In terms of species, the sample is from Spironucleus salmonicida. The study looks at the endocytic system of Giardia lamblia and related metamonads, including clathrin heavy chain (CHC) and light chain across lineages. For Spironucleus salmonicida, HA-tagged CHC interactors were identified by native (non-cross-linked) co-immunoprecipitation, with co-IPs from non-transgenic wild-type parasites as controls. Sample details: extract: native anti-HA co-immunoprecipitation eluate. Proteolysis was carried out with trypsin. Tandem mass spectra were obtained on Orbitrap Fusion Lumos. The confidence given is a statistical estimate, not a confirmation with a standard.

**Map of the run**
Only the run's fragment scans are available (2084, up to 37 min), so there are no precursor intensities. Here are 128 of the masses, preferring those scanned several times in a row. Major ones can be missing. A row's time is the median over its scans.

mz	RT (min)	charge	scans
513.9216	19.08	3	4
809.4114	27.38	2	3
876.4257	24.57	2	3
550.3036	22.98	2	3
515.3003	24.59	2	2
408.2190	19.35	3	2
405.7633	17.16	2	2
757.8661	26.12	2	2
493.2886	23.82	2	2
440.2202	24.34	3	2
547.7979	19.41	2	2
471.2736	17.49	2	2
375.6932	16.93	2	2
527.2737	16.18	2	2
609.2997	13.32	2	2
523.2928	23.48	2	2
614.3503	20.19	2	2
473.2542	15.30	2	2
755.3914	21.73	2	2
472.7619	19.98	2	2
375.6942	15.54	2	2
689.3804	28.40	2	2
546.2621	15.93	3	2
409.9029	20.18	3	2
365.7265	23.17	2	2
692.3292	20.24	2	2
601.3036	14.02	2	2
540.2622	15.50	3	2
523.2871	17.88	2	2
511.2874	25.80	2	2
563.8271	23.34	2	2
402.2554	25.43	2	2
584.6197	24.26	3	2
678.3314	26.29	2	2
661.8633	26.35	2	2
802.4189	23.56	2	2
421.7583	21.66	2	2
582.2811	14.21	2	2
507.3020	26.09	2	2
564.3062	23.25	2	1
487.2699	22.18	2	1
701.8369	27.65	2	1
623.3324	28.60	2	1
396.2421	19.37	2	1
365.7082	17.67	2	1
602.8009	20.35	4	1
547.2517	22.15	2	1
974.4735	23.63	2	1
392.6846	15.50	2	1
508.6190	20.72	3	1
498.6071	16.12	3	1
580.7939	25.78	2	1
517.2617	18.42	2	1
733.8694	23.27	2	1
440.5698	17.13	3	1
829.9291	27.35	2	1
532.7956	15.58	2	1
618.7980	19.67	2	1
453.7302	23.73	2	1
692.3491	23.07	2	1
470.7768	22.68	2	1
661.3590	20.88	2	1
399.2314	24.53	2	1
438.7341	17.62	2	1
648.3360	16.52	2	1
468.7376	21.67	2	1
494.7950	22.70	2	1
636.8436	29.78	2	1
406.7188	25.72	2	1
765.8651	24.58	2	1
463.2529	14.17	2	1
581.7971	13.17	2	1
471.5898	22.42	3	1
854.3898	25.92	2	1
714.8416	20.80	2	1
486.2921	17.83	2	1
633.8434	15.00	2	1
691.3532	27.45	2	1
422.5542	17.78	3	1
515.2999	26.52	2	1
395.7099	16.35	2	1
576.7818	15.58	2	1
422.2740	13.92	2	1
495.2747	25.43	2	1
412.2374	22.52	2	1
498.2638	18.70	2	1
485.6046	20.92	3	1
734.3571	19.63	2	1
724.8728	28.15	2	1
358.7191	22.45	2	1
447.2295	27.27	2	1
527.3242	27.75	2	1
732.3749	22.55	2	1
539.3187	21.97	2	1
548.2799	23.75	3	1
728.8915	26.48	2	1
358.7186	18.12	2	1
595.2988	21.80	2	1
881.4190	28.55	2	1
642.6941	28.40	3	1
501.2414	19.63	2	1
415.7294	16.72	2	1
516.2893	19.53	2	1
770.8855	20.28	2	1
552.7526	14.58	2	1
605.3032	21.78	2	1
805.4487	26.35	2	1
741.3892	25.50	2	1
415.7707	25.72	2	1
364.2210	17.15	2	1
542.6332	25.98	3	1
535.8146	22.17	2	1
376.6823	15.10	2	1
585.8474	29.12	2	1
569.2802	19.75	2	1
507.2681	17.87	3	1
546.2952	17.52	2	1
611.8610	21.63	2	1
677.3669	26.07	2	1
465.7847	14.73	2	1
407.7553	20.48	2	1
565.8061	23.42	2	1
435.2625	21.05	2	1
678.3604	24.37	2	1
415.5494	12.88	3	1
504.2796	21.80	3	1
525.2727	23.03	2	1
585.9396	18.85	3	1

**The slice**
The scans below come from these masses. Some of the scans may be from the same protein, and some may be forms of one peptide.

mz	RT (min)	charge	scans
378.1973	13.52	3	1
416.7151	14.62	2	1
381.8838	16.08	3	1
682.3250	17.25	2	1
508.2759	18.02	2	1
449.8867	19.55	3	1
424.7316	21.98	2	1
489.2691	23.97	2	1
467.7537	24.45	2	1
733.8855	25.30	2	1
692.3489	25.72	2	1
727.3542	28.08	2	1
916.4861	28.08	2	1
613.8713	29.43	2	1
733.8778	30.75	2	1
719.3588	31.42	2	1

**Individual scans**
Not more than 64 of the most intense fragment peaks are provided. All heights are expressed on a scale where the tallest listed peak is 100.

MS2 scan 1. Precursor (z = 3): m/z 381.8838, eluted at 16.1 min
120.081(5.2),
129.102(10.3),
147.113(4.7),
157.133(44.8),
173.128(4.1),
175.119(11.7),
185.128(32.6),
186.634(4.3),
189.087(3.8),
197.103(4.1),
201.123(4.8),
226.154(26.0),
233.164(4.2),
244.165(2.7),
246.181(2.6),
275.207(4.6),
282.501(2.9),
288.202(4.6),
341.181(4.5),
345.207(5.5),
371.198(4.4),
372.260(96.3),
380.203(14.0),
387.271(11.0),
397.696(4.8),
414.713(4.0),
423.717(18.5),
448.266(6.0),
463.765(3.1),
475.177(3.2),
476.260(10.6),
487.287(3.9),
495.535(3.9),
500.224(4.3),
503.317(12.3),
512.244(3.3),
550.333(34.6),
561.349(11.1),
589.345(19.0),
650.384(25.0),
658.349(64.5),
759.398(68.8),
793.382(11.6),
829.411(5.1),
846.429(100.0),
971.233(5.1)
Ion assignments: y1 +K = 147.11; y2 +K = 275.21; y3 +P = 372.26; y3++ = 186.63; y4 +D = 487.29; y6 +GN = 658.35; y7 +T = 759.40; y7++ = 380.20; y8 +S = 846.43; y8++ = 423.72; b2 +LA = 185.13; y1-H2O = 129.10; y7-H2O++ = 371.20; y8-NH3 = 829.41; y8-H2O++ = 414.71; a2 = 157.13; internal-LS-CO = 173.13; internal-ST = 189.09; internal-LS = 201.12; internal-PK = 226.15; internal-DPK = 341.18
Interpretation: LALSTGNDPKK
Assignment confidence: confident
Protein: ornithine decarboxylase (SS50377_14207, V6LPI9)

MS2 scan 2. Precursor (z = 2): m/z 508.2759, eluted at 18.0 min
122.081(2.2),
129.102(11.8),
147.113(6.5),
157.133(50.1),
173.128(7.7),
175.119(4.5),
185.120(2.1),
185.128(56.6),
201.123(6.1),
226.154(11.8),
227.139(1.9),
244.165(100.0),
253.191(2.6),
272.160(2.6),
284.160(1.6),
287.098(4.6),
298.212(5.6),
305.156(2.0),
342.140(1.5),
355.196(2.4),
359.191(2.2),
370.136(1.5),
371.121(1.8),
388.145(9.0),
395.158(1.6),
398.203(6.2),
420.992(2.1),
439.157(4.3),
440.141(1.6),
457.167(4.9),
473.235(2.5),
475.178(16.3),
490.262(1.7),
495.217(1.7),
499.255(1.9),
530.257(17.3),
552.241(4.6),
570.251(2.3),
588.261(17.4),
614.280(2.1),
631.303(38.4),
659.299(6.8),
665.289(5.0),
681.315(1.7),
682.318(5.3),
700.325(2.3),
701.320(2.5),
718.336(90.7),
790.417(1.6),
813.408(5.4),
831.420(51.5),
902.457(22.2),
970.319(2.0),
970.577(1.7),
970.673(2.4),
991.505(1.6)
Compared with scan 1, this peptide measures about 128.09 Da lighter. Shared peaks include that scan's b2 and y1. Moved by the same mass: scan 1's y3 to 244.17 (y2 here), y4 to 359.19 (y3 here), y6 to 530.26 (y5 here), y7 to 631.30 (y6 here), y8 to 718.34 (y7 here).
Ion assignments: y1 +K = 147.11; y2 +P = 244.17; y3 +D = 359.19; y4 +N = 473.24; y5 +G = 530.26; y6 +T = 631.30; y7 +S = 718.34; y8 +L = 831.42; y9 +A = 902.46; b2 +LA = 185.13; b3 +L = 298.21; y1-H2O = 129.10; y2-H2O = 226.15; y2-NH3 = 227.14; y6-NH3 = 614.28; y7-H2O = 700.33; y8-H2O = 813.41; a2 = 157.13; internal-LS-CO = 173.13; internal-LS = 201.12; internal-ALS = 272.16; internal-GND = 287.10; internal-TGND = 388.15
Interpretation: LALSTGNDPK
Assignment confidence: confident
Protein: ornithine decarboxylase (SS50377_14207, V6LPI9)

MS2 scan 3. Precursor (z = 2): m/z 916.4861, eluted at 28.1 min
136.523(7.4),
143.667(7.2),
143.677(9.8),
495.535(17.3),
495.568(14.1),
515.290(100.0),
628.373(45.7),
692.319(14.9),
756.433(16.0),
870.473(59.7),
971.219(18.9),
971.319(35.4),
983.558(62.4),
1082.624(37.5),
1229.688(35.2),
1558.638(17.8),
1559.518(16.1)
Ion assignments: y5 = 515.29; y6 +L = 628.37; y7 +Q = 756.43; y8 +N = 870.47; y9 +L = 983.56; y10 +V = 1082.62; y11 +F = 1229.69
Interpretation: GQTSTQFVLNQLPTAAR
Assignment confidence: fairly confident
Protein: ornithine decarboxylase (SS50377_14207, V6LPI9)

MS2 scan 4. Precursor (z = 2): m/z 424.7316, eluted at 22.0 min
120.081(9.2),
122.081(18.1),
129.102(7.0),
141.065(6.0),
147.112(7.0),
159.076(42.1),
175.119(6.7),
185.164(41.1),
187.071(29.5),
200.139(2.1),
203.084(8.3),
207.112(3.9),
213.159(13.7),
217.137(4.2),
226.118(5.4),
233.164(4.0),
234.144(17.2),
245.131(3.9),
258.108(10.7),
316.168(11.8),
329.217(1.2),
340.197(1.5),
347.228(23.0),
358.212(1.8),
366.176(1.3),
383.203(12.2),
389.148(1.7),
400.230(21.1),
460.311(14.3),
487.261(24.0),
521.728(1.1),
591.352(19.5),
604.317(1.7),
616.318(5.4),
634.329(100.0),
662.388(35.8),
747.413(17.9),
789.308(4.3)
Ion assignments: y1 +K = 147.11; y2 +S = 234.14; y3 +L = 347.23; y4 +I = 460.31; y5 +M = 591.35; y6 +A = 662.39; b2 +DA = 187.07; b3 +A = 258.11; b4 +M = 389.15; y1-H2O = 129.10; y3-H2O = 329.22; y7-H2O++ = 358.21; a2 = 159.08; internal-AMI = 316.17
Interpretation: DAAMILSK
Assignment confidence: confident
Protein: Large ribosomal subunit protein uL4 (SS50377_18866, V6LLG6)

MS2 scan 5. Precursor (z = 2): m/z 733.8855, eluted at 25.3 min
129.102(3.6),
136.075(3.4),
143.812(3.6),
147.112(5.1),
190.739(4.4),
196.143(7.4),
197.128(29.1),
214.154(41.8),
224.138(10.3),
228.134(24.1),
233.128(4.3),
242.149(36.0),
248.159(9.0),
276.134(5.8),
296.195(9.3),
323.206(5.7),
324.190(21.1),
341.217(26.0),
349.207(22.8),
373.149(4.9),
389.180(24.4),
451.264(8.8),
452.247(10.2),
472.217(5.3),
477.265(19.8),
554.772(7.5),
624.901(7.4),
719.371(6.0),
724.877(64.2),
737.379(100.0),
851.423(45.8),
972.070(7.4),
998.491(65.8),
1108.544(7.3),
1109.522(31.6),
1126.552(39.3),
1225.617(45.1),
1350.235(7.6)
Ion assignments: y1 +K = 147.11; y2 +T = 248.16; y3 +T = 349.21; y4 +Q = 477.27; y6 +PY = 737.38; y7 +N = 851.42; y8 +F = 998.49; y9 +Q = 1126.55; y10 +V = 1225.62; b2 +QL = 242.15; b3 +V = 341.22; y1-H2O = 129.10; y6-H2O = 719.37; y9-H2O = 1108.54; y9-NH3 = 1109.52; y9-H2O++ = 554.77; b2-H2O = 224.14; b3-H2O = 323.21; b3-NH3 = 324.19; b4-H2O = 451.26; b4-NH3 = 452.25; a2 = 214.15; precursor-H2O++ = 724.88; internal-VQ = 228.13; internal-QF = 276.13; internal-PYQ = 389.18; imm(Y) = 136.08
Interpretation: QLVQFNPYQTTK
Assignment confidence: confident
Protein: Thioredoxin-like domain-containing protein (SS50377_14323, V6LM39)

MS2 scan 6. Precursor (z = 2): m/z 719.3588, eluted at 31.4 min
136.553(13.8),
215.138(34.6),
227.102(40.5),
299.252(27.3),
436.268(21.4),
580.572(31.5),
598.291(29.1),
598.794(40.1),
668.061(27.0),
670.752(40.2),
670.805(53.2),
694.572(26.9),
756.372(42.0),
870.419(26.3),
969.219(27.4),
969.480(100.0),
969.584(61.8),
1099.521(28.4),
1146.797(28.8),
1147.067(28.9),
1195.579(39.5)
Ion assignments: y6 = 756.37; y7 +N = 870.42; y8 +V = 969.48; y10 +PE = 1195.58; y10++ = 598.29; a2 = 215.14; y10++ isotope = 598.79
Interpretation: ELPEVNPFYAMK
Assignment confidence: fairly confident
Protein: ornithine decarboxylase (SS50377_14207, V6LPI9)

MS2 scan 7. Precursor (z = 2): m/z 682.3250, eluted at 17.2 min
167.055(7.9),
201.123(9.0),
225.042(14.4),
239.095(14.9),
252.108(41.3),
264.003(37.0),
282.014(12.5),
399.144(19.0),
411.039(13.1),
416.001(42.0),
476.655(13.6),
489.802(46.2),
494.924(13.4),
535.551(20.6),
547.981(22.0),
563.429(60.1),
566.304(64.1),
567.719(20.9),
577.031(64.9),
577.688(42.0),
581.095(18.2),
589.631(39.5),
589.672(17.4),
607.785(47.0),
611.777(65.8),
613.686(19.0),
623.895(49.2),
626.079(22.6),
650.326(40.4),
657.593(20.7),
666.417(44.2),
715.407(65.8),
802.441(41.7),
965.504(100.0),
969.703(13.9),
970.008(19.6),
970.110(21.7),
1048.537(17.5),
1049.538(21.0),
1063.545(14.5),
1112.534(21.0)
Ion assignments: y6 = 715.41; y7 +S = 802.44; y8 +Y = 965.50; y9 +M[+15.9949] = 1112.53; b3 +GGH = 252.11; b4 +M[+15.9949] = 399.14; y9-CH4SO = 1048.54; precursor-CH4SO++ = 650.33; y9-CH4SO isotope = 1049.54
Interpretation: GGHM[+15.9949]YSPLTTQR
Assignment confidence: fairly confident
Protein: Large ribosomal subunit protein uL4 (SS50377_18866, V6LLG6)

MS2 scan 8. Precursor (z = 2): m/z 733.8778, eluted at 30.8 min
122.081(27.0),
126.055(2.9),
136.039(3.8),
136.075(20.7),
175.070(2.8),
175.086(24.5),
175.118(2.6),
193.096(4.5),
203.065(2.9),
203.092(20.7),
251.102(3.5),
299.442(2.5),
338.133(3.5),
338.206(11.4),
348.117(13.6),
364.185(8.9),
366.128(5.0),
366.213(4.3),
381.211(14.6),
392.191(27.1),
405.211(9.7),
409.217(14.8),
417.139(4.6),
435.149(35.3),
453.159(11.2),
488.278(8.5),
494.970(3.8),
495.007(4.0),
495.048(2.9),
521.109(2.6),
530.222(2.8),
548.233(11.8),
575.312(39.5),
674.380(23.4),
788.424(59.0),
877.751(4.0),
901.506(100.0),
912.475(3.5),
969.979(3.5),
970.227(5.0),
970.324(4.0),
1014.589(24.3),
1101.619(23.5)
Ion assignments: y1 +R = 175.12; y4 +ALE = 488.28; y5 +S = 575.31; y6 +V = 674.38; y7 +N = 788.42; y8 +L = 901.51; y9 +I = 1014.59; y10 +S = 1101.62; b2 +DS = 203.07; b3 +Y = 366.13; b4 +S = 453.16; b3-H2O = 348.12; b4-H2O = 435.15; b5-H2O = 548.23; a2 = 175.07; a3 = 338.13; internal-SY = 251.10; internal-YSI = 364.19; imm(Y) = 136.08
Interpretation: DSYSILNVSALER
Assignment confidence: confident
Protein: ornithine decarboxylase (SS50377_14207, V6LPI9)

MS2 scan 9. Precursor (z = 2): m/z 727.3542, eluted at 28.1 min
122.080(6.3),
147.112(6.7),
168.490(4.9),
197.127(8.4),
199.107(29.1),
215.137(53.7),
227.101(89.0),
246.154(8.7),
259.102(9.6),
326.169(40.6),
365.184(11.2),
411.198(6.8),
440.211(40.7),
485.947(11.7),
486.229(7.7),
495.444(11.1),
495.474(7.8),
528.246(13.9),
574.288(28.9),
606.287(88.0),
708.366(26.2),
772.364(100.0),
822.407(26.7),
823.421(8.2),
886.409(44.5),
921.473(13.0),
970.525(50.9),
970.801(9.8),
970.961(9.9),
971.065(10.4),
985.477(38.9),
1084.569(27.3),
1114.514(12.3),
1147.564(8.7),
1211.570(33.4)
Relative to scan 6, the neutral mass is about 15.99 Da heavier. Moved by the same mass, divided by the ion's charge: that scan's y6 to 772.36, y7 to 886.41, y8 to 985.48, y10 to 1211.57, y10++ to 606.29.
Ion assignments: y1 +K = 147.11; y3 +AM[+15.9949] = 365.18; y4 +Y = 528.25; y6 +PF = 772.36; y7 +N = 886.41; y8 +V = 985.48; y9 +E = 1114.51; y10 +P = 1211.57; y10++ = 606.29; y6-CH4SO = 708.37; y7-CH4SO = 822.41; y8-CH4SO = 921.47; y10-CH4SO = 1147.56; y10-CH4SO++ = 574.29; a2 = 215.14; internal-PE-CO = 199.11; internal-PE = 227.10; internal-PEV = 326.17; internal-PEVN = 440.21
Interpretation: ELPEVNPFYAM[+15.9949]K
Assignment confidence: confident
Protein: ornithine decarboxylase (SS50377_14207, V6LPI9)

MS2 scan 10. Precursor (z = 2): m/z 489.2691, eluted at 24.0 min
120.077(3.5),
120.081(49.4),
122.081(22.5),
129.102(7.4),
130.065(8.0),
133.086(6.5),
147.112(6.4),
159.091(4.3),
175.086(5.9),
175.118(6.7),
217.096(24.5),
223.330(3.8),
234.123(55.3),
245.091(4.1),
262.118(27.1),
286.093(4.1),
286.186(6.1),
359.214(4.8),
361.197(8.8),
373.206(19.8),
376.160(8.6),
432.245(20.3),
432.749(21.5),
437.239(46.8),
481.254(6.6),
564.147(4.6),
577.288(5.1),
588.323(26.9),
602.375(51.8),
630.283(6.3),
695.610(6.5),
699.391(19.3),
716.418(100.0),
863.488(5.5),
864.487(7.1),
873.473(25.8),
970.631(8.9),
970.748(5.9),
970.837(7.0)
Ion assignments: y1 +K = 147.11; y4 +LWR = 602.38; y5 +N = 716.42; y6 +F = 863.49; y6++ = 432.25; b2 +NF = 262.12; b3 +N = 376.16; y1-H2O = 129.10; y2-NH3 = 286.19; y5-NH3 = 699.39; b2-NH3 = 245.09; a2 = 234.12; imm(F) = 120.08; imm(W) = 159.09; y6++ isotope = 432.75
Interpretation: NFNLWRK
Assignment confidence: fairly confident
Protein: ornithine decarboxylase (SS50377_14207, V6LPI9)

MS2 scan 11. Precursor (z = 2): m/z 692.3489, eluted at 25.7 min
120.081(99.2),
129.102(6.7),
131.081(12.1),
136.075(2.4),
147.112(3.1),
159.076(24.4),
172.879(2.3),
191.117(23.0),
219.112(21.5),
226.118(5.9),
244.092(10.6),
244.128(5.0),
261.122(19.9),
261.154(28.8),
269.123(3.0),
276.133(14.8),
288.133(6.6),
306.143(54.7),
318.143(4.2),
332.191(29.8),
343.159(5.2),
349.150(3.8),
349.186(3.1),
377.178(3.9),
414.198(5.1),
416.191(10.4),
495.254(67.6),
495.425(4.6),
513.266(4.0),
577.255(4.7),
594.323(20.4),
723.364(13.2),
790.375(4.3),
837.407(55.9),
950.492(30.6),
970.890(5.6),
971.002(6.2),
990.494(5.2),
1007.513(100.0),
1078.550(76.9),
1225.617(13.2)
Ion assignments: y1 +K = 147.11; y2 +N = 261.15; y3 +A = 332.19; y4 +Y = 495.25; y5 +V = 594.32; y6 +E = 723.36; y7 +N = 837.41; y8 +L = 950.49; y9 +G = 1007.51; y10 +A = 1078.55; y11 +F = 1225.62; b2 +SA = 159.08; b3 +F = 306.14; b4 +A = 377.18; b8 = 790.38; y1-H2O = 129.10; y2-NH3 = 244.13; y9-NH3 = 990.49; b3-H2O = 288.13; b5-H2O = 416.19; a2 = 131.08; a4 = 349.19; internal-AF-CO = 191.12; internal-AF = 219.11; internal-NE = 244.09; internal-FAG = 276.13; internal-NEV = 343.16; internal-YAN = 349.15; internal-GLNE = 414.20; imm(F) = 120.08; imm(Y) = 136.08
Interpretation: SAFAGLNEVYANK
Assignment confidence: confident
Protein: Large ribosomal subunit protein uL4 (SS50377_18866, V6LLG6)

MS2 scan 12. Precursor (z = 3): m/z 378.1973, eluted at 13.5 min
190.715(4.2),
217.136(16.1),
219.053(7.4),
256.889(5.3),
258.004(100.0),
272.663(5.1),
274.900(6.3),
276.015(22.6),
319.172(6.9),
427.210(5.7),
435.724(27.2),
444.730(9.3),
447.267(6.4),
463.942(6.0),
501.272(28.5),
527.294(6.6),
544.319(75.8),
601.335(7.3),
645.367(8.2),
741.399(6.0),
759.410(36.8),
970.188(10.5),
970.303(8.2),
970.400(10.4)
Ion assignments: y3 +GSR = 319.17; y4 +K = 447.27; y5 +P = 544.32; y5++ = 272.66; y6 +T = 645.37; y7 +N = 759.41; y8++ +E = 444.73; y9++ +I = 501.27; y5-NH3 = 527.29; y7-H2O = 741.40; y8-H2O++ = 435.72; a2 = 217.14
Interpretation: MIENTPKGSR
Assignment confidence: confident
Protein: ornithine decarboxylase (SS50377_14207, V6LPI9)

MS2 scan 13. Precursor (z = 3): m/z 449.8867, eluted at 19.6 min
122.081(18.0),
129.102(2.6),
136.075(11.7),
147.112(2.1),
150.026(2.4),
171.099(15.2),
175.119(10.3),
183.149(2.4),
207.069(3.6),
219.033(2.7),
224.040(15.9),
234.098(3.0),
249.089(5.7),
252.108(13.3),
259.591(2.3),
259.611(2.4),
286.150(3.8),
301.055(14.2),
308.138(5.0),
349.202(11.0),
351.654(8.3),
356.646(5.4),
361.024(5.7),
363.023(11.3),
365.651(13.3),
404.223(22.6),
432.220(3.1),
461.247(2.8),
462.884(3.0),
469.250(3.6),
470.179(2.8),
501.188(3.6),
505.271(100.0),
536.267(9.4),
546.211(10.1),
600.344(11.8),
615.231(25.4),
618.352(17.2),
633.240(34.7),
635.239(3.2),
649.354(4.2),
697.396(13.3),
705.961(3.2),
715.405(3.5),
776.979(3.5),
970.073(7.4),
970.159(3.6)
Ion assignments: y1 +R = 175.12; y3 +TQ = 404.22; y4 +T = 505.27; y5 +L = 618.35; y6 +P = 715.41; b3 +GGH = 252.11; b5 +MY = 546.21; b6 +S = 633.24; b7++ +P = 365.65; y2-NH3 = 286.15; y5-H2O = 600.34; y6-H2O = 697.40; y6-H2O++ = 349.20; b3-H2O = 234.10; b6-H2O = 615.23; b7-H2O++ = 356.65; imm(Y) = 136.08
Interpretation: GGHMYSPLTTQR
Assignment confidence: confident
Protein: Large ribosomal subunit protein uL4 (SS50377_18866, V6LLG6)

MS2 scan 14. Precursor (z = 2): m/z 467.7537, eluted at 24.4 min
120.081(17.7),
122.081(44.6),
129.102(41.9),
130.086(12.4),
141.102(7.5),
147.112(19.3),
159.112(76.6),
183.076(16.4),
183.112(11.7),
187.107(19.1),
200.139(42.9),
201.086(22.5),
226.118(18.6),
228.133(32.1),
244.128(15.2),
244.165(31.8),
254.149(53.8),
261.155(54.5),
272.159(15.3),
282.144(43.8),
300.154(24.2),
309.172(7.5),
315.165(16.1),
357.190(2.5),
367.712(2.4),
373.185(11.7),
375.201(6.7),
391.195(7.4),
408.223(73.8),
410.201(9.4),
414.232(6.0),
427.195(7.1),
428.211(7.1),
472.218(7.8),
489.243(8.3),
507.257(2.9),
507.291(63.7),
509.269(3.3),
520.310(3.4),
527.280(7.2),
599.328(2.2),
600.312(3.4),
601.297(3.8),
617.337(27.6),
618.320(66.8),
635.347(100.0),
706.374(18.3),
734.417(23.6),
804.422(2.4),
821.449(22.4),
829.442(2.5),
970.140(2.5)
Ion assignments: y1 +K = 147.11; y2 +N = 261.16; y3 +F = 408.22; y4 +V = 507.29; y4++ = 254.15; y5 +Q = 635.35; y6 +V = 734.42; y6++ = 367.71; y7 +S = 821.45; b2 +[+42.0106]-AS = 201.09; b3 +V = 300.15; b4 +Q = 428.21; b5 +V = 527.28; y1-H2O = 129.10; y1-NH3 = 130.09; y2-NH3 = 244.13; y3-NH3 = 391.20; y5-NH3 = 618.32; y7-NH3 = 804.42; b2-H2O = 183.08; b3-H2O = 282.14; b4-H2O = 410.20; b5-H2O = 509.27; a3 = 272.16; internal-SV-CO = 159.11; internal-SV = 187.11; internal-VQ-CO = 200.14; internal-VQ = 228.13; internal-SVQ = 315.17; internal-QVF = 375.20; internal-SVQV = 414.23; internal-QVFN = 489.24; imm(F) = 120.08
Interpretation: [+42.0106]-ASVQVFNK
Assignment confidence: confident
Protein: Large ribosomal subunit protein uL4 (SS50377_18866, V6LLG6)

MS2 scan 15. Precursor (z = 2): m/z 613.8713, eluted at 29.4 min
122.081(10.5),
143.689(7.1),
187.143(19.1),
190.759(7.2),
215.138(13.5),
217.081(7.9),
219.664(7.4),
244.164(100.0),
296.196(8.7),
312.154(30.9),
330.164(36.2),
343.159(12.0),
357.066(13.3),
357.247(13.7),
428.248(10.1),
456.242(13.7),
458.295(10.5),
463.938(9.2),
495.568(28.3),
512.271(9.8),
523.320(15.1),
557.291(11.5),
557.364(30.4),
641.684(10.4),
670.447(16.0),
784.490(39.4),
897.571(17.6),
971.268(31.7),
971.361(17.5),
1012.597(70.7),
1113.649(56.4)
Ion assignments: y2 +PK = 244.16; y3 +I = 357.25; y4 +T = 458.30; y5 +V = 557.36; y6 +L = 670.45; y7 +N = 784.49; y8 +L = 897.57; y9 +D = 1012.60; y10 +T = 1113.65; b2 +LT = 215.14; b3 +D = 330.16; b5 +LN = 557.29; b3-H2O = 312.15; a2 = 187.14; internal-TD = 217.08; internal-DLN = 343.16; internal-NLVT = 428.25; internal-DLNL = 456.24
Interpretation: LTDLNLVTIPK
Assignment confidence: confident
Protein: ornithine decarboxylase (SS50377_14207, V6LPI9)

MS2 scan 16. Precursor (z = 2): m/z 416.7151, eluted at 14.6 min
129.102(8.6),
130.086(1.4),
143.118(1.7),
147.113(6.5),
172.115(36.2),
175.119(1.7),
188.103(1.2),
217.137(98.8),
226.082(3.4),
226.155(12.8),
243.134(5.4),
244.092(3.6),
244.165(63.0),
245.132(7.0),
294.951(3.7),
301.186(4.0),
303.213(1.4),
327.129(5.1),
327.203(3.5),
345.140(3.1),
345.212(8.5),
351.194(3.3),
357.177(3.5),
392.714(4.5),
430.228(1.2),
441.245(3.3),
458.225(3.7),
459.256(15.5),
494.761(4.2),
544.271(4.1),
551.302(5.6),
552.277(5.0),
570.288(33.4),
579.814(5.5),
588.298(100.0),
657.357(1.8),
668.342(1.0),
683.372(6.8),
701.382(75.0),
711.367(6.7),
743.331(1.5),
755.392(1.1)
Compared with scan 12, the neutral mass is about 300.15 Da lighter. Moved by the same mass, divided by the ion's charge: that scan's y4 to 147.11 (y1 here), y5 to 244.17 (y2 here), y6 to 345.21 (y3 here), y7 to 459.26 (y4 here), y9++ to 351.19 (y6++ here).
Ion assignments: y1 +K = 147.11; y2 +P = 244.17; y3 +T = 345.21; y4 +N = 459.26; y5 +E = 588.30; y6 +I = 701.38; y6++ = 351.19; b2 +MI = 245.13; y1-H2O = 129.10; y1-NH3 = 130.09; y2-H2O = 226.16; y3-H2O = 327.20; y4-H2O = 441.25; y5-H2O = 570.29; y6-H2O = 683.37; a2 = 217.14; internal-EN-H2O = 226.08; internal-IE = 243.13; internal-EN = 244.09; internal-ENT-H2O = 327.13; internal-ENT = 345.14; internal-IEN = 357.18; internal-IENT = 458.23
Interpretation: MIENTPK
Assignment confidence: confident
Protein: ornithine decarboxylase (SS50377_14207, V6LPI9)

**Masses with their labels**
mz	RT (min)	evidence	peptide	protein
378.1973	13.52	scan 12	MIENTPKGSR	ornithine decarboxylase (V6LPI9)
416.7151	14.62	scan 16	MIENTPK	ornithine decarboxylase (V6LPI9)
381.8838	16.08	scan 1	LALSTGNDPKK	ornithine decarboxylase (V6LPI9)
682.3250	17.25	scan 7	GGHM[+15.9949]YSPLTTQR	Large ribosomal subunit protein uL4 (V6LLG6)
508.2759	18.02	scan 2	LALSTGNDPK	ornithine decarboxylase (V6LPI9)
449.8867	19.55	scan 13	GGHMYSPLTTQR	Large ribosomal subunit protein uL4 (V6LLG6)
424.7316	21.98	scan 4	DAAMILSK	Large ribosomal subunit protein uL4 (V6LLG6)
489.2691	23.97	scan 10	NFNLWRK	ornithine decarboxylase (V6LPI9)
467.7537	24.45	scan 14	[+42.0106]-ASVQVFNK	Large ribosomal subunit protein uL4 (V6LLG6)
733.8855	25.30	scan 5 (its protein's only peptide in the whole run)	QLVQFNPYQTTK	Thioredoxin-like domain-containing protein (V6LM39) (rests on one peptide)
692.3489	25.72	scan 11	SAFAGLNEVYANK	Large ribosomal subunit protein uL4 (V6LLG6)
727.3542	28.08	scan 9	ELPEVNPFYAM[+15.9949]K	ornithine decarboxylase (V6LPI9)
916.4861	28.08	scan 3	GQTSTQFVLNQLPTAAR	ornithine decarboxylase (V6LPI9)
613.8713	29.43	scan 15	LTDLNLVTIPK	ornithine decarboxylase (V6LPI9)
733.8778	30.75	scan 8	DSYSILNVSALER	ornithine decarboxylase (V6LPI9)
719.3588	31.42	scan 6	ELPEVNPFYAMK	ornithine decarboxylase (V6LPI9)

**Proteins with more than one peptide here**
- Scans 1, 2, 3, 6, 8, 9, 10, 12, 15 and 16: 9 peptides of ornithine decarboxylase (SS50377_14207, V6LPI9). These scans cover residues 7-66, 94-104 and 139-148 of its 443 residues.
- Scans 4, 7, 11, 13 and 14: 4 peptides of Large ribosomal subunit protein uL4 (SS50377_18866, V6LLG6). These scans cover residues 2-9, 87-98, 153-160 and 241-253 of its 312 residues.